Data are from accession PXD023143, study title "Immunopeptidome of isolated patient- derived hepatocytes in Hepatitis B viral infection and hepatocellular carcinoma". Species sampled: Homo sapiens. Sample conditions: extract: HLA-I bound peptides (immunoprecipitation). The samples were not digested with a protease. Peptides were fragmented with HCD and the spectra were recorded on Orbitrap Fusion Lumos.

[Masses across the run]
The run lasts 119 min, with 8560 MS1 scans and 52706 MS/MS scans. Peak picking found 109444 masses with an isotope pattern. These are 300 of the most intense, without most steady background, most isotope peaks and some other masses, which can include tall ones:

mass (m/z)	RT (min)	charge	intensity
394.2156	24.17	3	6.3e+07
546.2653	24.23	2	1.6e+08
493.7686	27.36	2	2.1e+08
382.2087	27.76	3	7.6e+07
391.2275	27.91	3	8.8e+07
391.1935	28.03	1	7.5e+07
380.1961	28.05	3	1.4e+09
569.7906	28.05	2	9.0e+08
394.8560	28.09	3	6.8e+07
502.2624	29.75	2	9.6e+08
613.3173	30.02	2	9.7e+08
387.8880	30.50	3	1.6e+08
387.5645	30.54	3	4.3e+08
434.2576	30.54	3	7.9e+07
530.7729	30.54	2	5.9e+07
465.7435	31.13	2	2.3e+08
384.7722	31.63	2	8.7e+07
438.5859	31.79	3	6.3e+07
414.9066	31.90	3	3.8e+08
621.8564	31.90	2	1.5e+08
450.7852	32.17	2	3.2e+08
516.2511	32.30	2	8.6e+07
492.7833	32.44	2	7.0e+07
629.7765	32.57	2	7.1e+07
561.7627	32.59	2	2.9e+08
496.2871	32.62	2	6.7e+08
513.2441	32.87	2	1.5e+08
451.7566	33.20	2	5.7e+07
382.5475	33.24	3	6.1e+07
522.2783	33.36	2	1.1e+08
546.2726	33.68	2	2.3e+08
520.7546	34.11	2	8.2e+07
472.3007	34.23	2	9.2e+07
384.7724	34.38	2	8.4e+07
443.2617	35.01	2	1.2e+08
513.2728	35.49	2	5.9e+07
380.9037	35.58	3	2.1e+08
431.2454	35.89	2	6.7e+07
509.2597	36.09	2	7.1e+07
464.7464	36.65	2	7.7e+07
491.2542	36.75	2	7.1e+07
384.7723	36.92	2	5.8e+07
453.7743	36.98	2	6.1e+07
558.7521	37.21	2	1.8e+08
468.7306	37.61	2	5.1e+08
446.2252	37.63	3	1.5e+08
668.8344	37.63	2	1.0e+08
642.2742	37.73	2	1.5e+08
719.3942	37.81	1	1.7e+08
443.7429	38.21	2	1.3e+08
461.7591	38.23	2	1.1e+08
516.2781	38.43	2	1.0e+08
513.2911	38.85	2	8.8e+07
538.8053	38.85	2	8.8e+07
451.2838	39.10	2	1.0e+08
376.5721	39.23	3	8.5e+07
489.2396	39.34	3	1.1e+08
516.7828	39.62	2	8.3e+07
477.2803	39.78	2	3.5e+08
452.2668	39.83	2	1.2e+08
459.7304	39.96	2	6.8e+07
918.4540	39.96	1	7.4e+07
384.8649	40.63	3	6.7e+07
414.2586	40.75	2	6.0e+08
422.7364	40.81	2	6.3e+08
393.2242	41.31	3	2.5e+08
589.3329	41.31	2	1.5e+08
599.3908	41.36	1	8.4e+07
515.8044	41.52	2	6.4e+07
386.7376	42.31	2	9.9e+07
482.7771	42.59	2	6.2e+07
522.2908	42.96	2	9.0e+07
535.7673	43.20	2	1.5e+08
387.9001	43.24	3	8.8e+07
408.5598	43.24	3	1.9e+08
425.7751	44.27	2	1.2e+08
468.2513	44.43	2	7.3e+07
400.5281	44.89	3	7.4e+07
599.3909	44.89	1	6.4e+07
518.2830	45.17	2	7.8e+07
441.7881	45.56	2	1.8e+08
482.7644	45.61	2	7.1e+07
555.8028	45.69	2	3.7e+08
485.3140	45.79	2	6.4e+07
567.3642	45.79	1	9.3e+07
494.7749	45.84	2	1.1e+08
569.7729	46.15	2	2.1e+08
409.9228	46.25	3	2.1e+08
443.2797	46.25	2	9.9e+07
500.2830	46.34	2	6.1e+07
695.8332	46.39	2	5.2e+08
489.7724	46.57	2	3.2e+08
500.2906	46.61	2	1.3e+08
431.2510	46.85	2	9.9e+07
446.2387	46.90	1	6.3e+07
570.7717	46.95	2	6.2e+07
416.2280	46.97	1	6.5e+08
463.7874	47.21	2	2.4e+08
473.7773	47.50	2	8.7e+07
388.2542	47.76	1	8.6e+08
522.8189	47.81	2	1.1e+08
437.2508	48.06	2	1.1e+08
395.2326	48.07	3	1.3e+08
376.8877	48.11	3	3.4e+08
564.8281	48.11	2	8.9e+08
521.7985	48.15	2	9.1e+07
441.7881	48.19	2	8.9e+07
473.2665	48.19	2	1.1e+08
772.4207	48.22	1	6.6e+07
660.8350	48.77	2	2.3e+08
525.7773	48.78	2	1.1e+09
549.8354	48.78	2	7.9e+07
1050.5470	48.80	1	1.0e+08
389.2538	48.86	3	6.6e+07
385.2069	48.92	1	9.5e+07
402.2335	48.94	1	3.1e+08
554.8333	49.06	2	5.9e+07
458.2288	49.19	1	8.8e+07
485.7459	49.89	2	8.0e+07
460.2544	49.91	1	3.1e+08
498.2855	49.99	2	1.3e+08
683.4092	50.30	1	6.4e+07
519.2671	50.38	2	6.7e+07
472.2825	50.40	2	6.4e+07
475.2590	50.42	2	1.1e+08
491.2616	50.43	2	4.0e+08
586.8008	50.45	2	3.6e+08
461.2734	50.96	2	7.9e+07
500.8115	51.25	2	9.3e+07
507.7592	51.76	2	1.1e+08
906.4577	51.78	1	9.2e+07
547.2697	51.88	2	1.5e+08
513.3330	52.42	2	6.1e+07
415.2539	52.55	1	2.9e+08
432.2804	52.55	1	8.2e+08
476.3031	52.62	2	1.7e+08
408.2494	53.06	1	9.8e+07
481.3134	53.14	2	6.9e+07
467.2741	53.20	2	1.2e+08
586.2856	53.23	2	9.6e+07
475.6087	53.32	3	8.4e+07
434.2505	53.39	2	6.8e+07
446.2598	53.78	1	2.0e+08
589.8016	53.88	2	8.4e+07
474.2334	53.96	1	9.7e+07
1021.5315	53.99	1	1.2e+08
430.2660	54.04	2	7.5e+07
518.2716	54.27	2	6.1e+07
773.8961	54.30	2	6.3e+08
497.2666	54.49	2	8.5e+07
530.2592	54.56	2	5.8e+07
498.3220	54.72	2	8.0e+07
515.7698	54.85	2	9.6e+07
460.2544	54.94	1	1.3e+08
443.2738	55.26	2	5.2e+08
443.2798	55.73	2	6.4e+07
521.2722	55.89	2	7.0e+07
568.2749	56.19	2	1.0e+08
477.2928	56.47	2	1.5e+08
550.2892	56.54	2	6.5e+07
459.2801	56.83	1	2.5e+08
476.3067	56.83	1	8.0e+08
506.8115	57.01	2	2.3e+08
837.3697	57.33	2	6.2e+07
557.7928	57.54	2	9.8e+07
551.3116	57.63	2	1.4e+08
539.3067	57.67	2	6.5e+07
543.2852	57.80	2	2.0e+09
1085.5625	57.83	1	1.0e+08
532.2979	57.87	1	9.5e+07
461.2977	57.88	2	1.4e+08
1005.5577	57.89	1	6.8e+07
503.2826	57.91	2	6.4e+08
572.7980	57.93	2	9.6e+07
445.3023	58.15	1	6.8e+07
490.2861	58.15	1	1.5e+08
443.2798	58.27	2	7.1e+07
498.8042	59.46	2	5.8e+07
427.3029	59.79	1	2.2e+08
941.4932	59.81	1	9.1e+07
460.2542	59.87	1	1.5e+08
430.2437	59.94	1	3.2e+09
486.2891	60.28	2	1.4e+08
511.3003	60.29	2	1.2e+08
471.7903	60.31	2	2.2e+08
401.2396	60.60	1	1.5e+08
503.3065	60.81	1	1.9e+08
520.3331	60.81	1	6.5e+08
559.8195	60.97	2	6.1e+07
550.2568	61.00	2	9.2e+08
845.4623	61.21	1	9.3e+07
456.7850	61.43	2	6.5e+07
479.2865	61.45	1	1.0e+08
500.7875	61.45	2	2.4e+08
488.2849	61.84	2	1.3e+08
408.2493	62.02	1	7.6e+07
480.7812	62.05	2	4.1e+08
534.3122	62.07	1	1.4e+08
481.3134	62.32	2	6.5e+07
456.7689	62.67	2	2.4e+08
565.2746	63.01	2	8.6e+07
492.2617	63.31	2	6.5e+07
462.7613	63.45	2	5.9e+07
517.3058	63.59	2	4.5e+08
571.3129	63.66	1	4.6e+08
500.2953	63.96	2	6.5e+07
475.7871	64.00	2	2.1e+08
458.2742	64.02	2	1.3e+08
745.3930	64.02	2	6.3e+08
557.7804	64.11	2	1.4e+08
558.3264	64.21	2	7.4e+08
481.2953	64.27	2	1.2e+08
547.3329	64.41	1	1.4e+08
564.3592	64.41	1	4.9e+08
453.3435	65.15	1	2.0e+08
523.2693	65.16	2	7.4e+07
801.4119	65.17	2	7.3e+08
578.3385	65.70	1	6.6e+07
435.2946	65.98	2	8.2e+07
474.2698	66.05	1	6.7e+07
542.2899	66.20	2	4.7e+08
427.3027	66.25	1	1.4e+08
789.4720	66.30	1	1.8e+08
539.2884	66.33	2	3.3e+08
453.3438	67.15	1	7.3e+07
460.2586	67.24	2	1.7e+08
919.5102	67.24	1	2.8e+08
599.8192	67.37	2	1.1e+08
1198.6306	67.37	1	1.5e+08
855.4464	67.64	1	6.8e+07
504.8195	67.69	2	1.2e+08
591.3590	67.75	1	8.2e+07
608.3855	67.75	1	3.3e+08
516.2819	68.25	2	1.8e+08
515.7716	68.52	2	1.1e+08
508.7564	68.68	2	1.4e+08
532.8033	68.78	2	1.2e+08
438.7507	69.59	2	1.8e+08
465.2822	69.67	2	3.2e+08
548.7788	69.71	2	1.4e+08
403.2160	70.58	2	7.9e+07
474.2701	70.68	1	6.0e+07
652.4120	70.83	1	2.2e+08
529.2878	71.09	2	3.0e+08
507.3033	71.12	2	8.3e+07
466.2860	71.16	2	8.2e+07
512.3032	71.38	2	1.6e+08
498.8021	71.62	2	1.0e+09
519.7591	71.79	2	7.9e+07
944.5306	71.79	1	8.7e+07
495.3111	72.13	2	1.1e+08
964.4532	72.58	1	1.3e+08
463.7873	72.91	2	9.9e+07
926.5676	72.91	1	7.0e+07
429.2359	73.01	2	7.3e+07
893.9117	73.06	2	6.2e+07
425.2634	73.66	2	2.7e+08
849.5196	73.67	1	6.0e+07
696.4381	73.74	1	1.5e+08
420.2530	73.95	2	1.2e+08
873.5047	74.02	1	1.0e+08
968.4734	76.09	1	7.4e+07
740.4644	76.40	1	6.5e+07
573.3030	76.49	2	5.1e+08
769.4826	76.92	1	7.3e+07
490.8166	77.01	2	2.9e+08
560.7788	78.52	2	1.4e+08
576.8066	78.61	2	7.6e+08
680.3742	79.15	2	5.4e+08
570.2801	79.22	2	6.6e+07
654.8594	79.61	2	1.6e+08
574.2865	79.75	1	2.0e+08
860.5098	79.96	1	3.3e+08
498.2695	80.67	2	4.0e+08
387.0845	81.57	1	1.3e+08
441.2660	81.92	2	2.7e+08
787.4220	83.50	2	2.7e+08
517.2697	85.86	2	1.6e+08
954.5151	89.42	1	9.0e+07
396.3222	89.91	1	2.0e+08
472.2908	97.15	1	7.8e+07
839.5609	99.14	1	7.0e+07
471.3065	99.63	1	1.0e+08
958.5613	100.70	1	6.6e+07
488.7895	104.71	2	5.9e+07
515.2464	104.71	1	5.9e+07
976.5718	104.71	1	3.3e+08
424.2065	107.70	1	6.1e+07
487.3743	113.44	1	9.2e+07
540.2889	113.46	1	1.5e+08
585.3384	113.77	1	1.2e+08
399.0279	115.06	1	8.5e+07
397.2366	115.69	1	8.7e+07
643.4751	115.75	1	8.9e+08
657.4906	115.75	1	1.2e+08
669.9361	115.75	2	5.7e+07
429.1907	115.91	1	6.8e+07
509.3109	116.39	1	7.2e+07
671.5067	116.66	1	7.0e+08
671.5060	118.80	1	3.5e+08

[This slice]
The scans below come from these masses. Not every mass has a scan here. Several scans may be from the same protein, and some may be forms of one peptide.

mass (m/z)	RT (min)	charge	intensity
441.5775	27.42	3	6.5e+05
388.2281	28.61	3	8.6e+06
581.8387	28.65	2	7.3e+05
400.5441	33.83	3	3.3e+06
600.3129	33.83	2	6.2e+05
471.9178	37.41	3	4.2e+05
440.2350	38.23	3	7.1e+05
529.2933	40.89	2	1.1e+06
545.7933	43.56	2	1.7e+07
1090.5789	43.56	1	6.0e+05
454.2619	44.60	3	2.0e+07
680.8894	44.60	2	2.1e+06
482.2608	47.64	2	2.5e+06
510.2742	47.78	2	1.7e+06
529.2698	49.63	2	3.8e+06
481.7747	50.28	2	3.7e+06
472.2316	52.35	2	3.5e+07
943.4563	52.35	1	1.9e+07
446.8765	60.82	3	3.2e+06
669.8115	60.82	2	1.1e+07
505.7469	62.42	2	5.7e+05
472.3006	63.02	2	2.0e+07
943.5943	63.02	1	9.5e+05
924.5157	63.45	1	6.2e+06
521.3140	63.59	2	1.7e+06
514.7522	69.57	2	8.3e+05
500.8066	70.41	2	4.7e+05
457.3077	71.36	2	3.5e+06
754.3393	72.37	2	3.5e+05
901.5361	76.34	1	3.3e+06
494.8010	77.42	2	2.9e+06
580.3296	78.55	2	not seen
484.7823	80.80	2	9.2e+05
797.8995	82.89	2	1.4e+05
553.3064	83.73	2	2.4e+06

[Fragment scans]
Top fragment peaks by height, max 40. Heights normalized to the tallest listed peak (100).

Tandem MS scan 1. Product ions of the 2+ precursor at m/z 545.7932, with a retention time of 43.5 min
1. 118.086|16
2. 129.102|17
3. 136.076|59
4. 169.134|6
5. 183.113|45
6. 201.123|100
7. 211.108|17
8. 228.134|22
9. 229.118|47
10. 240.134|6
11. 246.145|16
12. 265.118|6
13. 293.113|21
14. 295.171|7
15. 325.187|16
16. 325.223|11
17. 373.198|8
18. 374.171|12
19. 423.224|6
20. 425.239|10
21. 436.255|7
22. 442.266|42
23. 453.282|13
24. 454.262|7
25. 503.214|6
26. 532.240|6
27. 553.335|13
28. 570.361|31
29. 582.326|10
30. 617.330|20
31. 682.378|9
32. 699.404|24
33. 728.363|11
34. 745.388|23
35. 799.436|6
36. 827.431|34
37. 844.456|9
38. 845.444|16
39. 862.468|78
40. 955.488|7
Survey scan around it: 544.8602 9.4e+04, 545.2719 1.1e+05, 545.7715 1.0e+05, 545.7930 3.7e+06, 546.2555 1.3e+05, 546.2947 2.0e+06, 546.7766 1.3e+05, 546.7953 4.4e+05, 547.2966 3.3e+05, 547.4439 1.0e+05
Ion assignments:
118.086  y1 +V
246.145  y2 +Q
442.266  y4 +PV
570.361  y5 +K
699.404  y6 +E
862.468  y7 +Y
229.118  b2 +EV
845.444  b7
423.224  b7(2+)
228.134  y2-18
425.239  y4-17
553.335  y5-17
682.378  y6-17
844.456  y7-18
211.108  b2-18
374.171  b3-18
503.214  b4-18
728.363  b6-18
827.431  b7-18
955.488  b8-18
201.123  a2
265.118  internal YE-28
293.113  internal YE
325.187  internal PVQ
325.223  internal KPV
453.282  internal KPVQ
136.076  imm. Y
Plausible peptides: {"EVYEKPVQV": "99%"}
Protein: E3 ubiquitin-protein ligase RNF114 (RNF114, Q9Y508)

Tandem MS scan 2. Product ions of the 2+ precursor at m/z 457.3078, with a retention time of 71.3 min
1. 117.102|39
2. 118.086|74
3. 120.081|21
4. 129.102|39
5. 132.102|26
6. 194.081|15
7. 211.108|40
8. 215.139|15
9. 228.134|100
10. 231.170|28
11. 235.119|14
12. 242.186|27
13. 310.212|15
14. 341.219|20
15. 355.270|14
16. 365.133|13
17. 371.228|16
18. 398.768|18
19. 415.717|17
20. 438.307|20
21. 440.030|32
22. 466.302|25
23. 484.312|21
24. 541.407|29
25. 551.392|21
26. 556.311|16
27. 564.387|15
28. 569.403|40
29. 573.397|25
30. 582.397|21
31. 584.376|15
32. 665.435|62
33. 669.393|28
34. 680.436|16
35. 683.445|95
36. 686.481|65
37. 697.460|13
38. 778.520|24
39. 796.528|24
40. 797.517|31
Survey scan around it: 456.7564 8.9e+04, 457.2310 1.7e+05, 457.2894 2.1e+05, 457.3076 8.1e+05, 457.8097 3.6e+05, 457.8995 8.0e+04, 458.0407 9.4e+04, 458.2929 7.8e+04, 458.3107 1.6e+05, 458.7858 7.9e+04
Ion assignments:
118.086  y1 +V
231.170  y2 +I
573.397  y5 +KLT
686.481  y6 +L
228.134  b2 +VQ
341.219  b3 +L
582.397  b5 +KL
683.445  b6 +T
796.528  b7 +I
398.768  b7(2+)
797.517  y7-17
211.108  b2-17
564.387  b5-18
665.435  b6-18
778.520  b7-18
215.139  internal LT
242.186  internal LK
355.270  internal LKL
Plausible peptides: {"VQLKLTIV": "99%"}
Protein: Septin-8 (SEPTIN8, Q92599) (or a close relative)

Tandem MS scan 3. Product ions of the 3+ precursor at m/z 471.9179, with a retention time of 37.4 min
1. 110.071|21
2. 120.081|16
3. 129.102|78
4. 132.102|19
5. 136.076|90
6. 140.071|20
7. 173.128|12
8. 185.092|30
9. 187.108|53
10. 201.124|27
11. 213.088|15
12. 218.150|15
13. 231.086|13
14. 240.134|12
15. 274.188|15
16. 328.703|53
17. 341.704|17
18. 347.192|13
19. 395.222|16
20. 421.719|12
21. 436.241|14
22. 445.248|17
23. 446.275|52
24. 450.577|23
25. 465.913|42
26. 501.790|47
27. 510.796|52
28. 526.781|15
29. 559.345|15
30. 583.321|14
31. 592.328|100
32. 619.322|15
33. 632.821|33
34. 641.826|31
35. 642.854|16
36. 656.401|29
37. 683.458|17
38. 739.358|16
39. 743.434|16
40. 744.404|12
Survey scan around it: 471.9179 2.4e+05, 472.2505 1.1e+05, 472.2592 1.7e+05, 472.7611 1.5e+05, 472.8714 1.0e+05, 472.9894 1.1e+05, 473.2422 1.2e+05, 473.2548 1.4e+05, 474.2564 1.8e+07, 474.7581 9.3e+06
Ion assignments:
132.102  y1 +L
446.275  y7(2+)
510.796  y8(2+) +E
592.328  y9(2+) +Y
395.222  y9(3+)
642.854  y10(2+) +T
641.826  b10(2+)
501.790  y8-18(2+)
583.321  y9-18(2+)
213.088  b2-18
632.821  b10-18(2+)
465.913  precursor-18(3+)
120.081  imm. F
136.076  imm. Y
Plausible peptides: {"ETYEAKRKEFL": "99%"}
Protein: Septin-8 (SEPTIN8, Q92599)

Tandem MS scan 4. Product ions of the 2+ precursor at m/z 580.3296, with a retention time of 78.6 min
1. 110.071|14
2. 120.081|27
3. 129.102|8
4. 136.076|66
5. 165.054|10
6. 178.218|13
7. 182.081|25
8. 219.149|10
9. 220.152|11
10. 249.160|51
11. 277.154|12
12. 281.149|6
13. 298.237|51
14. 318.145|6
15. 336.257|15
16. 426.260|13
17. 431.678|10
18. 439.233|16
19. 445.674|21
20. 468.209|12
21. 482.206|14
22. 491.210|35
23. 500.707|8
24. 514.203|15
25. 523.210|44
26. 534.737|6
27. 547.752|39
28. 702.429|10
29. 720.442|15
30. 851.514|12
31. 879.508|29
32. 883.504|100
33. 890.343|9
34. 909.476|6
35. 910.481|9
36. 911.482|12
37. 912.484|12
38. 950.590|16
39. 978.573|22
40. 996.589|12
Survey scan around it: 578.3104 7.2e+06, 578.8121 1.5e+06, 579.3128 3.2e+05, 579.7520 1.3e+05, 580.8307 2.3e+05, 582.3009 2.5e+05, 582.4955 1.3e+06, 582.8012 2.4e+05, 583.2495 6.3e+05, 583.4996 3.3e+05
Ion assignments:
182.081  y1 +Y
281.149  y2 +V
720.442  y6
883.504  y7 +Y
996.589  y8 +L
277.154  b2 +YL
879.508  b7
978.573  b8 +V
249.160  a2
851.514  a7
136.076  imm. Y
Plausible peptides: {"YLYLRGLVY": "99%"}
Protein: DENN domain-containing protein 3 (DENND3, A2RUS2)

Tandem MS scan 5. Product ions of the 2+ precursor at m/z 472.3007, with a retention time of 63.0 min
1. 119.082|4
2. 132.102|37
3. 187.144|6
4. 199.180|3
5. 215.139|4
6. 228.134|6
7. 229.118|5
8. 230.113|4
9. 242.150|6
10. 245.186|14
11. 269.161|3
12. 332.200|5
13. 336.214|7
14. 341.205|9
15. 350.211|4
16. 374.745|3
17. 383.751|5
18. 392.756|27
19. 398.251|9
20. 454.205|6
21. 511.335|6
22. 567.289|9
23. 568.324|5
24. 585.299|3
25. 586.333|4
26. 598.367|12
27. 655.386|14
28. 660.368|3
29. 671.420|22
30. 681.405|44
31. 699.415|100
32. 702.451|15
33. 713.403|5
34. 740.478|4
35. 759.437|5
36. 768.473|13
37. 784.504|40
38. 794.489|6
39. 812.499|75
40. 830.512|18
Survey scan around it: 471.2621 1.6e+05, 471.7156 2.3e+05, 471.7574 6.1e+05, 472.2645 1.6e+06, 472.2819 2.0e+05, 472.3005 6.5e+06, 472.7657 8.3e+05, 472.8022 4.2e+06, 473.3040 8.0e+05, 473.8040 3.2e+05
Ion assignments:
132.102  y1 +I
245.186  y2 +L
702.451  y6
830.512  y7 +Q
242.150  b2 +IQ
398.251  b3 +R
511.335  b4 +L
598.367  b5 +S
699.415  b6 +T
350.211  b6(2+)
812.499  b7 +L
681.405  b6-18
341.205  b6-18(2+)
794.489  b7-18
671.420  a6
784.504  a7
187.144  internal TL-28
215.139  internal TL
Plausible peptides: {"IQRLSTLI": "99%"}
Protein: Nischarin (NISCH, Q9Y2I1)

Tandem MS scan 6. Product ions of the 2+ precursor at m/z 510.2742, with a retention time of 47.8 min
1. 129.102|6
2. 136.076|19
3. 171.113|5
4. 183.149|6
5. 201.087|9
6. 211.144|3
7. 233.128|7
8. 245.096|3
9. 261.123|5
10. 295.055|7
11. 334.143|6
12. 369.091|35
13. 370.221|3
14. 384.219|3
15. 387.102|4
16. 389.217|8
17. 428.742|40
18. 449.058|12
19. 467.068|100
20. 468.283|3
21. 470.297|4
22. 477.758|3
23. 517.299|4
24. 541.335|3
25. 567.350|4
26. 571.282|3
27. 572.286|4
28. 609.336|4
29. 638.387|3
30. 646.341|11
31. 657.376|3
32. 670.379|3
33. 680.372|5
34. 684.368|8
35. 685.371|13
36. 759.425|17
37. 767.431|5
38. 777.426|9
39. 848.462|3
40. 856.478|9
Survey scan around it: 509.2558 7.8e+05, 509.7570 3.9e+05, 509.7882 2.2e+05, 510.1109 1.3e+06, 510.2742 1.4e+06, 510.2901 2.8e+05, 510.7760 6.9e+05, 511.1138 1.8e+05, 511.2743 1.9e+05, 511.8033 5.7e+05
Ion assignments:
517.299  y5
646.341  y6 +E
759.425  y7 +L
856.478  y8 +P
428.742  y8(2+)
261.123  b2 +YP
201.087  y2-18
233.128  a2
468.283  internal PLEK
470.297  internal LEKV
567.350  internal PLEKV
638.387  internal PLEKVA
136.076  imm. Y
Plausible peptides: {"YPLEKVAEA": "99%"}
Protein: Quinone oxidoreductase (CRYZ, Q08257)

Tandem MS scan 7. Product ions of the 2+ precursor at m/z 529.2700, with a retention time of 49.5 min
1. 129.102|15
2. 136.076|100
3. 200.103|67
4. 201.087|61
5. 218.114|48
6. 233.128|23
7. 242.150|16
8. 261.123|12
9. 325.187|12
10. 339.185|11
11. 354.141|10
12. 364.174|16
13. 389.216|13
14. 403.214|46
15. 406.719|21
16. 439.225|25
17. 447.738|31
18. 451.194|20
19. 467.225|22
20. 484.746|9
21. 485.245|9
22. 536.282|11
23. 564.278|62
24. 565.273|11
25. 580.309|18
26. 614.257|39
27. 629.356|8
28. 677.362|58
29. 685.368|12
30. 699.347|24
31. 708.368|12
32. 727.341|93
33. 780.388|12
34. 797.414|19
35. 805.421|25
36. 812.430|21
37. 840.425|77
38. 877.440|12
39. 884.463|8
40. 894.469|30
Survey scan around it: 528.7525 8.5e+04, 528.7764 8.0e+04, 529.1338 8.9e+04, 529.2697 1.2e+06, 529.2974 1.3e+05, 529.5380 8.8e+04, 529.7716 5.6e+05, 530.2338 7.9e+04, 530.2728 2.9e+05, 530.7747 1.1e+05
Ion assignments:
218.114  y2 +QA
797.414  y7
894.469  y8 +P
447.738  y8(2+)
261.123  b2 +YP
614.257  b5 +SEH
727.341  b6 +L
364.174  b6(2+)
840.425  b7 +I
484.746  b8(2+) +Q
200.103  y2-18
201.087  y2-17
780.388  y7-17
877.440  y8-17
439.225  y8-17(2+)
233.128  a2
699.347  a6
812.430  a7
242.150  internal IQ
354.141  internal SEH
451.194  internal PSEH
467.225  internal SEHL
564.278  internal PSEHL
677.362  internal PSEHLI
136.076  imm. Y
485.245  b8(2+) M+1
Plausible peptides: {"YPSEHLIQA": "99%"}
Protein: Nischarin (NISCH, Q9Y2I1)

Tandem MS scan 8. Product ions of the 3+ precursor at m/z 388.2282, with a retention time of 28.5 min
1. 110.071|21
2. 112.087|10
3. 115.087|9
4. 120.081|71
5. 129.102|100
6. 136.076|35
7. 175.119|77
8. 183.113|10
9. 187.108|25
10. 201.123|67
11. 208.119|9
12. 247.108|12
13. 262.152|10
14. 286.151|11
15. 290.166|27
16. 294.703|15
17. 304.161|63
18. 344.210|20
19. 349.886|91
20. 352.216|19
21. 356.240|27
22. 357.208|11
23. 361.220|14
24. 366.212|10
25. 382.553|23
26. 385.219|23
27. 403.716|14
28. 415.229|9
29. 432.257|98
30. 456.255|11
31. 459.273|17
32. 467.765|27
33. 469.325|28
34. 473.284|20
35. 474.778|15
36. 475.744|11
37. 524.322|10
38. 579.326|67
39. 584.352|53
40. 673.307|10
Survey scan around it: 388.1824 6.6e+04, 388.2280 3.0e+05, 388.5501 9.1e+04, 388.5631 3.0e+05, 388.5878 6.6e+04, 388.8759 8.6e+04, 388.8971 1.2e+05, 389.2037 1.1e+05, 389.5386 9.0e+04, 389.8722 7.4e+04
Ion assignments:
175.119  y1 +R
304.161  y2 +E
432.257  y3 +K
579.326  y4 +F
290.166  y4(2+)
524.322  y8(2+)
349.886  y8(3+)
385.219  b3 +DLR
456.255  b4 +A
584.352  b5 +K
366.212  b6(2+) +F
286.151  y2-18
415.229  y3-17
208.119  y3-17(2+)
459.273  y7-17(2+)
357.208  b6-18(2+)
201.123  a2
382.553  precursor-17(3+)
356.240  internal RAK
469.325  internal LRAK
112.087  imm. R-17
120.081  imm. F
Plausible peptides: {"DLRAKFKER": "99%"}
Protein: Programmed cell death 6-interacting protein (PDCD6IP, Q8WUM4)

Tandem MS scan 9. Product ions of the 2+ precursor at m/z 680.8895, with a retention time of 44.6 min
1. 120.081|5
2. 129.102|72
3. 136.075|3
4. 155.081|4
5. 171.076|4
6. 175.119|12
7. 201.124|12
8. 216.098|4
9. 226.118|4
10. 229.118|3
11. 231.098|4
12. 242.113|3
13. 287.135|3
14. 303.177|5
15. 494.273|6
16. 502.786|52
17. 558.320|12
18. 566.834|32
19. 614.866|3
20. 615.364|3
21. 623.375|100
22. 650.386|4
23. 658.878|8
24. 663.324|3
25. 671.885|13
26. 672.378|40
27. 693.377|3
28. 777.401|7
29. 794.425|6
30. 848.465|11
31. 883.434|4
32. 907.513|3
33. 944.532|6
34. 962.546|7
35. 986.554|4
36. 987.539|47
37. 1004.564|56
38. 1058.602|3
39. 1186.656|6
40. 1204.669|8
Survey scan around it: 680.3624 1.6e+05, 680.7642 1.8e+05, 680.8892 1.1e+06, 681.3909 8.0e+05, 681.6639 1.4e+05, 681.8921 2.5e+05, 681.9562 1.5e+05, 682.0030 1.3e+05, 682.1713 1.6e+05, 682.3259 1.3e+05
Ion assignments:
175.119  y1 +R
303.177  y2 +Q
693.377  y5 +SFR
794.425  y6 +T
907.513  y7 +L
1004.564  y8 +P
502.786  y8(2+)
566.834  y9(2+) +K
623.375  y10(2+) +I
229.118  b2 +DI
1058.602  b9
1186.656  b10 +Q
777.401  y6-17
986.554  y8-18
987.539  y8-17
494.273  y8-17(2+)
558.320  y9-17(2+)
614.866  y10-17(2+)
650.386  b6-18
201.124  a2
671.885  precursor-18(2+)
672.378  precursor-17(2+)
120.081  imm. F
615.364  y10-17(2+) M+1
Plausible peptides: {"DIKPLTSFRQR": "99%"}
Protein: Delta(14)-sterol reductase LBR (LBR, Q14739)

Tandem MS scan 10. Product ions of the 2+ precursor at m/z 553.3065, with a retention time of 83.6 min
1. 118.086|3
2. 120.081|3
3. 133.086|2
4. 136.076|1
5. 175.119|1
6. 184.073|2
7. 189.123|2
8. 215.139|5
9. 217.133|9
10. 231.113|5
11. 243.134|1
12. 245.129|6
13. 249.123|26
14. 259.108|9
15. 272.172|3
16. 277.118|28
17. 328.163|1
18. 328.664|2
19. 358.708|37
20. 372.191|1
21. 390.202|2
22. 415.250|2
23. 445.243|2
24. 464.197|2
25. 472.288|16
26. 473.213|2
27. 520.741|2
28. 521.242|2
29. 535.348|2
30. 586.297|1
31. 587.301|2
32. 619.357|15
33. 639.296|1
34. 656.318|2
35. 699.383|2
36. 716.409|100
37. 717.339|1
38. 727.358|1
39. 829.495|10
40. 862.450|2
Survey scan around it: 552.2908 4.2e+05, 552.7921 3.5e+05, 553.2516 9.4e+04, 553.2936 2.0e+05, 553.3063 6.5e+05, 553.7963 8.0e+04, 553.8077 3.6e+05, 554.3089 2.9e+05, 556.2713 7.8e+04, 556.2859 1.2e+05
Ion assignments:
175.119  y1 +R
272.172  y2 +P
472.288  y4 +LS
619.357  y5 +F
716.409  y6 +P
358.708  y6(2+)
829.495  y7 +L
415.250  y7(2+)
277.118  b2 +EF
390.202  b3 +L
699.383  y6-17
259.108  b2-18
372.191  b3-18
249.123  a2
217.133  internal PF-28
245.129  internal PF
445.243  internal PFLS
120.081  imm. F
Plausible peptides: {"EFLPFLSPR": "99%"}
Protein: Dihydropyrimidine dehydrogenase [NADP(+)] (DPYD, Q12882)

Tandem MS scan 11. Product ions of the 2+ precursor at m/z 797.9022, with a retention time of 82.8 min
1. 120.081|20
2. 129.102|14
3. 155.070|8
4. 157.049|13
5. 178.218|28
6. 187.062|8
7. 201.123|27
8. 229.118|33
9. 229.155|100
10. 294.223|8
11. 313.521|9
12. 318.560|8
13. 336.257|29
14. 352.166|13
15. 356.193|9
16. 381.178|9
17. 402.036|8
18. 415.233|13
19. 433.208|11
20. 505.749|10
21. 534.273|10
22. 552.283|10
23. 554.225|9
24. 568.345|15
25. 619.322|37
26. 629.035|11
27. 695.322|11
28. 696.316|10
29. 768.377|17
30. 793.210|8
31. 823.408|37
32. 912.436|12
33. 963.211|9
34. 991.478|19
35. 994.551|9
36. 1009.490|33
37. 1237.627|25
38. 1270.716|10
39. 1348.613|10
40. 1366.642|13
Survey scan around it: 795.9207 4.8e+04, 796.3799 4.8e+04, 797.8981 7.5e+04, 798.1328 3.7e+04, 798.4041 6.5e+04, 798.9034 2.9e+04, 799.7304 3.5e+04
Ion assignments: -
Plausible peptides: no reliable match

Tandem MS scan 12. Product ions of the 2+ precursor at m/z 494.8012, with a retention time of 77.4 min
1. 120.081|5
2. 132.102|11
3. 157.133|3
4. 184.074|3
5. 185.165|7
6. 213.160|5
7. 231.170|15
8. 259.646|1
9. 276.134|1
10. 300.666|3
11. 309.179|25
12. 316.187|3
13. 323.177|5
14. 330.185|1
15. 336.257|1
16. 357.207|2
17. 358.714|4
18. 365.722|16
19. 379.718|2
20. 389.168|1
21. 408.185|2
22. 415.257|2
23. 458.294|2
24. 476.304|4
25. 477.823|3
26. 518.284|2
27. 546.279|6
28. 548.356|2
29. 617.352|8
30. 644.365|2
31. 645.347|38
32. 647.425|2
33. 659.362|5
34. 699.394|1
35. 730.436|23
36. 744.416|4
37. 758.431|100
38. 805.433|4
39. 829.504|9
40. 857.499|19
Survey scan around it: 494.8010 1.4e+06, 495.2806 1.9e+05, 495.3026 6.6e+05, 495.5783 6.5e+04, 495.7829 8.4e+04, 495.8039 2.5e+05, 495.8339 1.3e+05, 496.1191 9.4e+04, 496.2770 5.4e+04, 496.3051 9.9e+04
Ion assignments:
132.102  y1 +L
231.170  y2 +V
546.279  b5
645.347  b6 +V
323.177  b6(2+)
758.431  b7 +L
379.718  b7(2+)
857.499  b8 +V
213.160  y2-18
518.284  a5
617.352  a6
730.436  a7
829.504  a8
120.081  imm. F
Plausible peptides: {"GARNFVLVL": "99%"}
Protein: NAD(+) hydrolase SARM1 (SARM1, Q6SZW1)

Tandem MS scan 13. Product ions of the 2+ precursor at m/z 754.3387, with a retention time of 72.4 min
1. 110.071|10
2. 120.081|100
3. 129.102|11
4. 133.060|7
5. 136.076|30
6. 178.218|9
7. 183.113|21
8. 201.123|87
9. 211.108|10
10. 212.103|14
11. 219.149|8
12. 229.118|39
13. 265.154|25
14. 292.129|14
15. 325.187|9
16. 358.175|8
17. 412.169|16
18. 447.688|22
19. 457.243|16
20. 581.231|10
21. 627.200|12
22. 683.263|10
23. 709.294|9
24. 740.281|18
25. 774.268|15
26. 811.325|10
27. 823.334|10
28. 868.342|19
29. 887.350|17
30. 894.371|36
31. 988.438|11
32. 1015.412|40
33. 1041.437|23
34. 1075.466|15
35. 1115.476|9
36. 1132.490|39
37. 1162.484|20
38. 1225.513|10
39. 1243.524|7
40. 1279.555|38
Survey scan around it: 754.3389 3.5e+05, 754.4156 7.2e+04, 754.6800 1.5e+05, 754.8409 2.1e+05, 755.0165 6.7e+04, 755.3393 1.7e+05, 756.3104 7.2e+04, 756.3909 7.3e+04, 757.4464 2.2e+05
Ion assignments:
265.154  y2 +FV
988.438  y8
1075.466  y9 +S
1132.490  y10 +G
1279.555  y11 +F
229.118  b2 +EV
1243.524  b11
211.108  b2-18
358.175  b3-18
1225.513  b11-18
201.123  a2
292.129  internal FGS
110.071  imm. H
120.081  imm. F
Plausible peptides: {"EVFGSDDDHIQFV": "99%"}
Protein: Influenza virus NS1A-binding protein (IVNS1ABP, Q9Y6Y0)

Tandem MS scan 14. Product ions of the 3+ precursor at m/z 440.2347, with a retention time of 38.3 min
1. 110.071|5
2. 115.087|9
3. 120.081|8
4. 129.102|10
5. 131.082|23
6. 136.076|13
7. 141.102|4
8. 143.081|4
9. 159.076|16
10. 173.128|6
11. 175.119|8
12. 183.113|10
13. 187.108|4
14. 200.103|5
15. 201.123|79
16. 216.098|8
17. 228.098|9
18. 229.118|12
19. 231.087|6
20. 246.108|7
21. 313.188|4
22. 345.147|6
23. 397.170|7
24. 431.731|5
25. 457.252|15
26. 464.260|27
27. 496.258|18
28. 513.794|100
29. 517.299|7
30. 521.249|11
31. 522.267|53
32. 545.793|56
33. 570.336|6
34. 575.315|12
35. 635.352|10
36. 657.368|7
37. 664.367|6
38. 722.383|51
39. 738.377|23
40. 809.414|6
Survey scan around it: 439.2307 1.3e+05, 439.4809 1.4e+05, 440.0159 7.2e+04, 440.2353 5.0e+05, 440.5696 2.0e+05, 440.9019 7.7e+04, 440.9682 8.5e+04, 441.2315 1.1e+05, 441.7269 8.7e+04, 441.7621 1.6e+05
Ion assignments:
175.119  y1 +R
521.249  y4 +AQM[Oxidation]
496.258  y8(2+)
545.793  y9(2+) +V
229.118  b2 +DL
457.252  y4-64
570.336  y5-64
657.368  y6-64
464.260  y8-64(2+)
513.794  y9-64(2+)
201.123  a2
313.188  internal IAQ
Plausible peptides: {"DLVNRSIAQM[Oxidation]R": "90%"}
Protein: Programmed cell death 6-interacting protein (PDCD6IP, Q8WUM4)

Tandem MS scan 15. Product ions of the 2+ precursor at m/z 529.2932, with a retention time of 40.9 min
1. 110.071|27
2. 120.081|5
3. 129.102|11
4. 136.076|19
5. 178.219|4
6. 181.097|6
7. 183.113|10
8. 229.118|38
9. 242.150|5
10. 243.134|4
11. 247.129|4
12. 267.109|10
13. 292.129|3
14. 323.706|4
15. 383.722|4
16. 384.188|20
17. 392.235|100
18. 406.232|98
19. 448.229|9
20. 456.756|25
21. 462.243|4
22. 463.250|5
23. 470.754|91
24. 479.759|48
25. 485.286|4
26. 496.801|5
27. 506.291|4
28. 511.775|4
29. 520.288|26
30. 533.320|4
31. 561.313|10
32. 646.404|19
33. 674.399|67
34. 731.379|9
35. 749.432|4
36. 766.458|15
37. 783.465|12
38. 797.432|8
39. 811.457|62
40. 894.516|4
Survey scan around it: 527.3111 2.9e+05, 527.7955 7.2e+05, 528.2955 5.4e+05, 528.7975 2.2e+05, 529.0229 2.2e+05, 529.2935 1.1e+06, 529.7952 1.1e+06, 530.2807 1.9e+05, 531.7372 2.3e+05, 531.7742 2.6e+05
Ion assignments:
247.129  y2 +EV
384.188  y3 +H
766.458  y6 +RLL
894.516  y7 +Q
292.129  b2 +YQ
448.229  b3 +R
561.313  b4 +L
674.399  b5 +L
811.457  b6 +H
406.232  b6(2+)
470.754  b7(2+) +E
229.118  y2-18
749.432  y6-17
462.243  b7-17(2+)
533.320  a4
646.404  a5
783.465  a6
520.288  precursor-18(2+)
267.109  internal HE
110.071  imm. H
136.076  imm. Y
Plausible peptides: {"YQRLLHEV": "99%"}
Protein: Dynactin subunit 2 (DCTN2, Q13561)

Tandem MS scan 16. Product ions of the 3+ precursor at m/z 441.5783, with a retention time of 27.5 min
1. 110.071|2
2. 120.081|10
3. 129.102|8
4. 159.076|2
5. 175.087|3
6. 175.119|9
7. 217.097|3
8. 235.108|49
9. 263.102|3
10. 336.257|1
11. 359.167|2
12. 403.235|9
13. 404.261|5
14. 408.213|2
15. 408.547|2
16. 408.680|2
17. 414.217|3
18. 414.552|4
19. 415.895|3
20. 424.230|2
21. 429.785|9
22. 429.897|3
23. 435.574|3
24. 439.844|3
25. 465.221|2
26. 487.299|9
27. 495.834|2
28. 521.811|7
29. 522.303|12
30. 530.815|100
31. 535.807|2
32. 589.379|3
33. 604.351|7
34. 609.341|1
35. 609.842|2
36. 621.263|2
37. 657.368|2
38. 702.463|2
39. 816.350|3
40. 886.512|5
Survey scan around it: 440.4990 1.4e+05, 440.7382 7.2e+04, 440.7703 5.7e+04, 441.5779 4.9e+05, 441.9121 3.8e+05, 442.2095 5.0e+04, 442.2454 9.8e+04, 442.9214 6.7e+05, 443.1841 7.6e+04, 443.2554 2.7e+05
Ion assignments:
175.119  y1 +R
404.261  y3 +TK
589.379  y5 +GK
702.463  y6 +I
429.785  y7(2+) +R
487.299  y8(2+) +D
530.815  y9(2+) +S
604.351  y10(2+) +F
403.235  y10(3+)
263.102  b2 +DF
621.263  b5 +SDR
521.811  y9-18(2+)
522.303  y9-17(2+)
359.167  b6-17(2+)
235.108  a2
435.574  precursor-18(3+)
120.081  imm. F
Plausible peptides: {"DFSDRIGKTKR": "99%"}
Protein: Dynactin subunit 2 (DCTN2, Q13561)

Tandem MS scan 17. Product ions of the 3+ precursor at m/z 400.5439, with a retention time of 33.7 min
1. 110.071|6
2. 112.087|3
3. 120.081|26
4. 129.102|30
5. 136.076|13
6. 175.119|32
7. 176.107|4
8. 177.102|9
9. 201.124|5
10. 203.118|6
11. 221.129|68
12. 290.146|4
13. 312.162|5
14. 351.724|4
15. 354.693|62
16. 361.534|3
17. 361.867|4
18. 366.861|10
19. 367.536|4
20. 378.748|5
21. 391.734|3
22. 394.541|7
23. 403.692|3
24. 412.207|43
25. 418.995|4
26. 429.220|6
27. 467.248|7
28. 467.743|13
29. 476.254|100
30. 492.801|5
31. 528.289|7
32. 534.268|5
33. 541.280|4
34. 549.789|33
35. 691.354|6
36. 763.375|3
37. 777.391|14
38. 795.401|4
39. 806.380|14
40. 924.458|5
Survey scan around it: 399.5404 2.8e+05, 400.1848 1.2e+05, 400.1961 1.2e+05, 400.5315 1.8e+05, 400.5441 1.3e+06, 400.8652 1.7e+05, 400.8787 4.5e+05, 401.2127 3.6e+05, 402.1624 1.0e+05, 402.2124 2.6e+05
Ion assignments:
175.119  y1 +R
290.146  y2 +D
354.693  y5(2+) +YVR
412.207  y6(2+) +D
476.254  y7(2+) +K
549.789  y8(2+) +F
366.861  y8(3+)
429.220  y3-17
528.289  y4-17
691.354  y5-17
806.380  y6-17
403.692  y6-17(2+)
467.248  y7-18(2+)
467.743  y7-17(2+)
541.280  y8-17(2+)
221.129  a2
394.541  precursor-18(3+)
534.268  internal DYVR
112.087  imm. R-17
120.081  imm. F
136.076  imm. Y
Plausible peptides: {"TFKDYVRDR": "99%"}
Protein: Protein C-ets-1 (ETS1, P14921)

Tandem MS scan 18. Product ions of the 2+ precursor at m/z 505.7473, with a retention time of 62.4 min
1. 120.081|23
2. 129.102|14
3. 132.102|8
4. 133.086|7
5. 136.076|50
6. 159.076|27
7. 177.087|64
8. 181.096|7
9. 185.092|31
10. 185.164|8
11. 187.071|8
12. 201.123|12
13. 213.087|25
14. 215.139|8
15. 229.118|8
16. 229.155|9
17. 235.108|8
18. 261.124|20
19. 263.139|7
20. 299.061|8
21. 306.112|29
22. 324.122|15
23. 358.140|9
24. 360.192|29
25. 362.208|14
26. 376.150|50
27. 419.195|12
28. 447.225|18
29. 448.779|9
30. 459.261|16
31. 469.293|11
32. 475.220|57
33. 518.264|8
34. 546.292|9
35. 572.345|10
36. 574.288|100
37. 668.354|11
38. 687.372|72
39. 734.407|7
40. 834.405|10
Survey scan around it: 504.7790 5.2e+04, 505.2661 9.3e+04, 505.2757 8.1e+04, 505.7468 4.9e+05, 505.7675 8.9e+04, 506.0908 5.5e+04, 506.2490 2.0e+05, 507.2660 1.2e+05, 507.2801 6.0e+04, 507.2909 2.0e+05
Ion assignments:
177.087  y2 +SA
324.122  y3 +M[Oxidation]
213.087  b2 +DP
376.150  b3 +Y
475.220  b4 +V
574.288  b5 +V
687.372  b6 +I
834.405  b7 +M[Oxidation]
159.076  y2-18
306.112  y3-18
419.195  y4-18
518.264  y5-18
734.407  y7-64
358.140  b3-18
185.092  a2
447.225  a4
546.292  a5
261.124  internal PY
263.139  internal YV
360.192  internal PYV
362.208  internal YVV
459.261  internal PYVV
572.345  internal PYVVI
136.076  imm. Y
Plausible peptides: {"DPYVVIM[Oxidation]SA": "99%"}
Protein: Cleavage and polyadenylation specificity factor subunit 1 (CPSF1, Q10570)

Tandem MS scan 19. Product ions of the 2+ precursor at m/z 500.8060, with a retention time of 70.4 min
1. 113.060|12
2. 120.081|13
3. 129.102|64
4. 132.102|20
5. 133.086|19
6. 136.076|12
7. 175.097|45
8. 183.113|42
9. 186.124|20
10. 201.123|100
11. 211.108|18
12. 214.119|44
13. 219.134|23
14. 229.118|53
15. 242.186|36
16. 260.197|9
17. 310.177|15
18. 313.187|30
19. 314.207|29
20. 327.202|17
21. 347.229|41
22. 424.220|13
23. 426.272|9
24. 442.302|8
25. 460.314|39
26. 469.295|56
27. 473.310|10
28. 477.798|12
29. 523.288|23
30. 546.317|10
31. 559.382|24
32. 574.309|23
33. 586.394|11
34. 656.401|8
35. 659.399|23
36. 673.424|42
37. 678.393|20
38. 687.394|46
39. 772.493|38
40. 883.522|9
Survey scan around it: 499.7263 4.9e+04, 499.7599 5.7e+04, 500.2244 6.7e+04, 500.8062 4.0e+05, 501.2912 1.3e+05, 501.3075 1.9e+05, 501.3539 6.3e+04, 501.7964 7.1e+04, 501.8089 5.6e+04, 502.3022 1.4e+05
Ion assignments:
132.102  y1 +L
219.134  y2 +S
347.229  y3 +K
460.314  y4 +L
559.382  y5 +V
673.424  y6 +N
772.493  y7 +V
229.118  b2 +EV
442.302  y4-18
656.401  y6-17
211.108  b2-18
310.177  b3-18
424.220  b4-18
523.288  b5-18
201.123  a2
186.124  internal VN-28
214.119  internal VN
242.186  internal LK
313.187  internal VVN
327.202  internal NVL
426.272  internal VNVL
Plausible peptides: {"EVVNVLKSL": "99%"}
Protein: Programmed cell death 6-interacting protein (PDCD6IP, Q8WUM4)

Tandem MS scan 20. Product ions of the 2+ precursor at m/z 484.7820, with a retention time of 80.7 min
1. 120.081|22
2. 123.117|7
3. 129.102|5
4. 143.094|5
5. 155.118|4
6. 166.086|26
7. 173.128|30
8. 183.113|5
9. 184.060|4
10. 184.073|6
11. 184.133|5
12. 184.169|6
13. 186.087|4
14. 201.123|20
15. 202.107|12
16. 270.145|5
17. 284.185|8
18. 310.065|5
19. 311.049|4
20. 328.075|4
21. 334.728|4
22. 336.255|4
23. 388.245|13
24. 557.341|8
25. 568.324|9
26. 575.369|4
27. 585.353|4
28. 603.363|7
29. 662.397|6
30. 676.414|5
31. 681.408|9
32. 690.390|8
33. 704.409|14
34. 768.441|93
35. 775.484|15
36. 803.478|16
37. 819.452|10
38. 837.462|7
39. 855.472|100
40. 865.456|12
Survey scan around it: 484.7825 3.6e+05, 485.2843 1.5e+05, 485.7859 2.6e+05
Ion assignments:
166.086  y1 +F
568.324  y4 +RFV
681.408  y5 +L
768.441  y6 +S
855.472  y7 +S
201.123  b2 +LS
557.341  b5 +SLR
704.409  b6 +F
803.478  b7 +V
837.462  y7-18
183.113  b2-18
270.145  b3-18
173.128  a2
676.414  a6
775.484  a7
120.081  imm. F
Plausible peptides: {"LSSLRFVF": "99%"}
Protein: Nischarin (NISCH, Q9Y2I1)

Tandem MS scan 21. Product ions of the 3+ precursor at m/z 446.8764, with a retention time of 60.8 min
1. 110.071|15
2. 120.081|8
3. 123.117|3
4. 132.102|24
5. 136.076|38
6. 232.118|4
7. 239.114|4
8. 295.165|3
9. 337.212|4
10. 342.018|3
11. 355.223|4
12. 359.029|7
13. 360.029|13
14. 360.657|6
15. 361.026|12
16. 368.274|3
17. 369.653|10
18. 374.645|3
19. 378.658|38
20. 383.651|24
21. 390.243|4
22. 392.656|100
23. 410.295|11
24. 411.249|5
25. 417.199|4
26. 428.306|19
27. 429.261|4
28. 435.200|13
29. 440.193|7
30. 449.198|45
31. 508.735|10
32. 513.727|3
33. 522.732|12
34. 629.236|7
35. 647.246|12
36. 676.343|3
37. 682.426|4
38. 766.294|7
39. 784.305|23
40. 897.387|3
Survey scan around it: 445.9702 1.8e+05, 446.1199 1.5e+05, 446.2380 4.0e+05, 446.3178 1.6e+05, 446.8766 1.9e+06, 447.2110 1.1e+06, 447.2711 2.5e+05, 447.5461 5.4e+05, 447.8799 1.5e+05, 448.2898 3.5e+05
Ion assignments:
132.102  y1 +L
295.165  y2 +Y
239.114  b2 +HT
647.246  b6
784.305  b7 +H
392.656  b7(2+)
897.387  b8 +L
449.198  b8(2+)
522.732  b9(2+) +F
629.236  b6-18
766.294  b7-18
383.651  b7-18(2+)
440.193  b8-18(2+)
513.727  b9-18(2+)
110.071  imm. H
120.081  imm. F
136.076  imm. Y
Plausible peptides: {"HTM[Oxidation]SSSHLFYL": "99%"}
Protein: Insulin-like growth factor 1 (IGF1, P05019)

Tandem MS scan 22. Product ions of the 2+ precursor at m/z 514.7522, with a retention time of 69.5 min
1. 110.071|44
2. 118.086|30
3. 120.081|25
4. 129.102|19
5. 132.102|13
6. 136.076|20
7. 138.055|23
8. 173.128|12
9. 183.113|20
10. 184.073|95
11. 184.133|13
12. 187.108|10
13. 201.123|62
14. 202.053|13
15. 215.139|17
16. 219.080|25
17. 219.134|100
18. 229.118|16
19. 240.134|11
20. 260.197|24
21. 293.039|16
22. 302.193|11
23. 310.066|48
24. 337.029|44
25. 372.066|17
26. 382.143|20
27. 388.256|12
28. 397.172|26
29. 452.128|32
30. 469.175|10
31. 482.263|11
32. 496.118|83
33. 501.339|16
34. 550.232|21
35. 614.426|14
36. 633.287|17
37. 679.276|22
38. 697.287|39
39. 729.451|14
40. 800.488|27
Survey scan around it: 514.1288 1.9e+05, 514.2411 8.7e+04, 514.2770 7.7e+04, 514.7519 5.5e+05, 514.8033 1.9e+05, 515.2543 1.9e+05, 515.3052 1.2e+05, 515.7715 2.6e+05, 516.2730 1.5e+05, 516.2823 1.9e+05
Ion assignments:
118.086  y1 +V
219.134  y2 +T
219.080  b2 +AM[Oxidation]
382.143  b3 +Y
469.175  b4 +S
697.287  b6 +VE
201.123  y2-18
550.232  b5-18
633.287  b6-64
679.276  b6-18
136.076  imm. Y
Plausible peptides: {"AM[Oxidation]YSVEITV": "99%"}
Protein: Paralemmin-1 (PALM, O75781)

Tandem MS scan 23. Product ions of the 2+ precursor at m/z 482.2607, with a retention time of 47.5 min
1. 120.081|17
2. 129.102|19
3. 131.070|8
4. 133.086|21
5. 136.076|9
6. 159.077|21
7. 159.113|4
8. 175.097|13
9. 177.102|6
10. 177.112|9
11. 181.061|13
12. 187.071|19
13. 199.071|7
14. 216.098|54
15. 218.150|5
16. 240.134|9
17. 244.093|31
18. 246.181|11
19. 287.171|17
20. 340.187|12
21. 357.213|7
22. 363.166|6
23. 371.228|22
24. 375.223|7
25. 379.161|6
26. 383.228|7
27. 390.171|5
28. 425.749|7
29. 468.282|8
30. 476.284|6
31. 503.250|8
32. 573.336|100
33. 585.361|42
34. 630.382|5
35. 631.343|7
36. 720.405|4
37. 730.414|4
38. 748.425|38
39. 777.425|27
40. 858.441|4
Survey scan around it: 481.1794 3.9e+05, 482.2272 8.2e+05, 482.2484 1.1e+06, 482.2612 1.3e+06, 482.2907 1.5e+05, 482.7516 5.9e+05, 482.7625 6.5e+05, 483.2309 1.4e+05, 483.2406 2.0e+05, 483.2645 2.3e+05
Ion assignments:
246.181  y2 +KV
375.223  y3 +E
585.361  y5 +PL
748.425  y6 +Y
216.098  b2 +SQ
379.161  b3 +Y
357.213  y3-18
730.414  y6-18
199.071  b2-17
340.187  internal PLE
371.228  internal LEK
468.282  internal PLEK
503.250  internal YPLE
136.076  imm. Y
Plausible peptides: {"SQYPLEKV": "98%"}
Protein: Quinone oxidoreductase (CRYZ, Q08257)

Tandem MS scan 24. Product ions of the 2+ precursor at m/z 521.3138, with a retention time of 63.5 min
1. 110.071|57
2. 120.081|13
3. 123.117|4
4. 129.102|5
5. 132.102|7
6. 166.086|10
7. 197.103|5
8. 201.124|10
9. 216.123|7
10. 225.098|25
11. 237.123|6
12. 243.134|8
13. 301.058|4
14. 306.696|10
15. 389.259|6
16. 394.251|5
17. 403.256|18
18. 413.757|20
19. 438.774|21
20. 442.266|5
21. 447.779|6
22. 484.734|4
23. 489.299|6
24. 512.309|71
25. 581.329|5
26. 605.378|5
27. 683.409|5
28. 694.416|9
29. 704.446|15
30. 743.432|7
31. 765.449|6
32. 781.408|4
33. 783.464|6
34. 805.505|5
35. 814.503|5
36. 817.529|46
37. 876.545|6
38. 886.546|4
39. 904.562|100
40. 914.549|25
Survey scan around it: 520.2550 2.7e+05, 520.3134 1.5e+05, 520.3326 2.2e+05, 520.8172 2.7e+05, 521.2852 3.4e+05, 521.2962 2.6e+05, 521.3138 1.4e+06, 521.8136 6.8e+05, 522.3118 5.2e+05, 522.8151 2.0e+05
Ion assignments:
166.086  y1 +F
237.123  y2 +A
605.378  y5 +RLV
704.446  y6 +V
817.529  y7 +I
904.562  y8 +S
225.098  b2 +HS
805.505  b7
403.256  b7(2+)
876.545  b8 +A
438.774  b8(2+)
886.546  y8-18
394.251  b7-18(2+)
197.103  a2
512.309  precursor-18(2+)
201.124  internal SI
110.071  imm. H
120.081  imm. F
Plausible peptides: {"HSIVRLVAF": "99%"}
Protein: Nucleolar protein 56 (NOP56, O00567)

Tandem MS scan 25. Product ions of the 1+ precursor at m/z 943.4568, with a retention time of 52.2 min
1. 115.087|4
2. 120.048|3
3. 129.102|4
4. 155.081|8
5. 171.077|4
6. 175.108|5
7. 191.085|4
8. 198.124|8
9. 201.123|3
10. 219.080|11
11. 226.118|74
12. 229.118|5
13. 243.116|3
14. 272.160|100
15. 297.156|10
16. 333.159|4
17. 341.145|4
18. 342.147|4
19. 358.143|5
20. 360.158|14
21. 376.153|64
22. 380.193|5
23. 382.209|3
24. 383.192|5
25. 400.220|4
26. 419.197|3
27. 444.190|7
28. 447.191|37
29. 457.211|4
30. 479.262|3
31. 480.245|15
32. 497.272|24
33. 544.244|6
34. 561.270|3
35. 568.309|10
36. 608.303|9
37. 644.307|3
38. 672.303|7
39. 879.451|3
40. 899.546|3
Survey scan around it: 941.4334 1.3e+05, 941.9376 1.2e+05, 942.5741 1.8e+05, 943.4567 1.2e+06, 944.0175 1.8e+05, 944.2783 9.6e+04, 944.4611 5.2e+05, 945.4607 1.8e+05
Ion assignments:
175.108  y2 +GV
272.160  y3 +P
400.220  y4 +Q
497.272  y5 +P
568.309  y6 +A
229.118  b2 +DL
376.153  b3 +M[Oxidation]
447.191  b4 +A
544.244  b5 +P
672.303  b6 +Q
382.209  y4-18
383.192  y4-17
480.245  y5-17
608.303  b6-64
201.123  a2
419.197  a4
644.307  a6
879.451  precursor-64
155.081  internal PG
191.085  internal M[Oxidation]A-28
198.124  internal PQ-28
219.080  internal M[Oxidation]A
226.118  internal PQ
297.156  internal APQ
380.193  internal PQPG
444.190  internal M[Oxidation]APQ
Plausible peptides: {"DLM[Oxidation]APQPGV": "99%"}
Protein: Mitochondrial import receptor subunit TOM6 homolog (TOMM6, Q96B49)

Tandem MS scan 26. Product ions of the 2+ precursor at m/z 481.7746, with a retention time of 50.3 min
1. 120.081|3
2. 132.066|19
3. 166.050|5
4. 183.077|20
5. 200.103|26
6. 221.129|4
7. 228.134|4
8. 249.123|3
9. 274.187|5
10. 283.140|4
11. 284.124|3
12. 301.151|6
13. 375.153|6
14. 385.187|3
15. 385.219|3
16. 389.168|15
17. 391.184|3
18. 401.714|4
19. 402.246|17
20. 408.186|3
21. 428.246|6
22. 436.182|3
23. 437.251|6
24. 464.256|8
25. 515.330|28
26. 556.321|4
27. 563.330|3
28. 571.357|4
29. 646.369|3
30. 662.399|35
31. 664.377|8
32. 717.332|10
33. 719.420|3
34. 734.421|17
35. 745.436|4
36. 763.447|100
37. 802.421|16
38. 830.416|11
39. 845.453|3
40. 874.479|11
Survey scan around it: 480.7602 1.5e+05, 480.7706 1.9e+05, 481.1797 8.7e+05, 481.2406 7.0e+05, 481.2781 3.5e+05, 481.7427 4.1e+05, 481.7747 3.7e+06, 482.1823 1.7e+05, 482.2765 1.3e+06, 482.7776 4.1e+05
Ion assignments:
274.187  y2 +RV
402.246  y3 +Q
515.330  y4 +I
662.399  y5 +F
763.447  y6 +T
200.103  b2 +AQ
301.151  b3 +T
385.219  y3-17
745.436  y6-18
874.479  y7-17
437.251  y7-18(2+)
183.077  b2-17
283.140  b3-18
284.124  b3-17
221.129  internal TF-28
249.123  internal TF
120.081  imm. F
Plausible peptides: {"AQTFIQRV": "99%"}
Protein: DENN domain-containing protein 3 (DENND3, A2RUS2)

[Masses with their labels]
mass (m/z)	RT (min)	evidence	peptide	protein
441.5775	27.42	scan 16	DFSDRIGKTKR	DCTN2
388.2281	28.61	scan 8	DLRAKFKER	PDCD6IP
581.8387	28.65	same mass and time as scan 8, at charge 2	DLRAKFKER	PDCD6IP
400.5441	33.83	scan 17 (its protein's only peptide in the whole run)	TFKDYVRDR	ETS1 (rests on one peptide)
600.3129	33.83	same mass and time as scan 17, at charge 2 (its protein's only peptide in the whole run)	TFKDYVRDR	ETS1 (rests on one peptide)
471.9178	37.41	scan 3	ETYEAKRKEFL	SEPTIN8
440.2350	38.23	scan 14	DLVNRSIAQM[Oxidation]R	PDCD6IP
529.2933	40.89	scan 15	YQRLLHEV	DCTN2
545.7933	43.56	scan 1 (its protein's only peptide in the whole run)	EVYEKPVQV	RNF114 (rests on one peptide)
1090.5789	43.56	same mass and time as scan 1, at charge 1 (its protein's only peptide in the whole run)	EVYEKPVQV	RNF114 (rests on one peptide)
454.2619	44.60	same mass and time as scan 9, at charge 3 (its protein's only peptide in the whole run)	DIKPLTSFRQR	LBR (rests on one peptide)
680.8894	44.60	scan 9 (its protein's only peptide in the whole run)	DIKPLTSFRQR	LBR (rests on one peptide)
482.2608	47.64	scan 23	SQYPLEKV	CRYZ
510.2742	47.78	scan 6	YPLEKVAEA	CRYZ
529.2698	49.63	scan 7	YPSEHLIQA	NISCH
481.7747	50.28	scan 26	AQTFIQRV	DENND3
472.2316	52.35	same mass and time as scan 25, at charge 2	DLM[Oxidation]APQPGV	TOMM6
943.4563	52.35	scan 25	DLM[Oxidation]APQPGV	TOMM6
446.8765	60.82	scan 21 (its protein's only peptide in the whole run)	HTM[Oxidation]SSSHLFYL	IGF1 (rests on one peptide)
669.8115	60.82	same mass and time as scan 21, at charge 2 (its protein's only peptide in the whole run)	HTM[Oxidation]SSSHLFYL	IGF1 (rests on one peptide)
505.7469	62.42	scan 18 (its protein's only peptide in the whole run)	DPYVVIM[Oxidation]SA	CPSF1 (rests on one peptide)
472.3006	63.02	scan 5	IQRLSTLI	NISCH
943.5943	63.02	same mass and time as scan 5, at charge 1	IQRLSTLI	NISCH
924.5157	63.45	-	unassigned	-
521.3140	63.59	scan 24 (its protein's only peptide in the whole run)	HSIVRLVAF	NOP56 (rests on one peptide)
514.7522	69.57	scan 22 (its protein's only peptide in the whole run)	AM[Oxidation]YSVEITV	PALM (rests on one peptide)
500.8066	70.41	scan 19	EVVNVLKSL	PDCD6IP
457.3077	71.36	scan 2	VQLKLTIV	SEPTIN8 (or a close relative)
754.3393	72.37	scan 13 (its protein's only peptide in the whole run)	EVFGSDDDHIQFV	IVNS1ABP (rests on one peptide)
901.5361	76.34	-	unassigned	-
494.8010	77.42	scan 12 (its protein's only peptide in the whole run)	GARNFVLVL	SARM1 (rests on one peptide)
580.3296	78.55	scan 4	YLYLRGLVY	DENND3
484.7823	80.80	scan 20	LSSLRFVF	NISCH
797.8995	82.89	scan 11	unassigned	-
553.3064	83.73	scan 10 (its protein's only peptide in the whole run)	EFLPFLSPR	DPYD (rests on one peptide)

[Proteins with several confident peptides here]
- Scans 2 and 3: 2 peptides of Septin-8 (SEPTIN8, Q92599). These scans cover residues 95-102 and 324-334 of its 483 residues. 1 of the peptides could also come from a close relative.
- Scans 4 and 26: 2 peptides of DENN domain-containing protein 3 (DENND3, A2RUS2). These scans cover residues 313-320 and 559-567 of its 1198 residues.
- Scans 5, 7 and 20: 3 peptides of Nischarin (NISCH, Q9Y2I1). These scans cover residues 603-610, 754-761 and 1106-1114 of its 1504 residues.
- Scans 6 and 23: 2 peptides of Quinone oxidoreductase (CRYZ, Q08257). These scans cover residues 301-311 of its 329 residues.
- Scans 8, 14 and 19: 3 peptides of Programmed cell death 6-interacting protein (PDCD6IP, Q8WUM4). These scans cover residues 376-386, 467-475 and 547-555 of its 868 residues.
- Scans 15 and 16: 2 peptides of Dynactin subunit 2 (DCTN2, Q13561). These scans cover residues 68-78 and 103-110 of its 401 residues.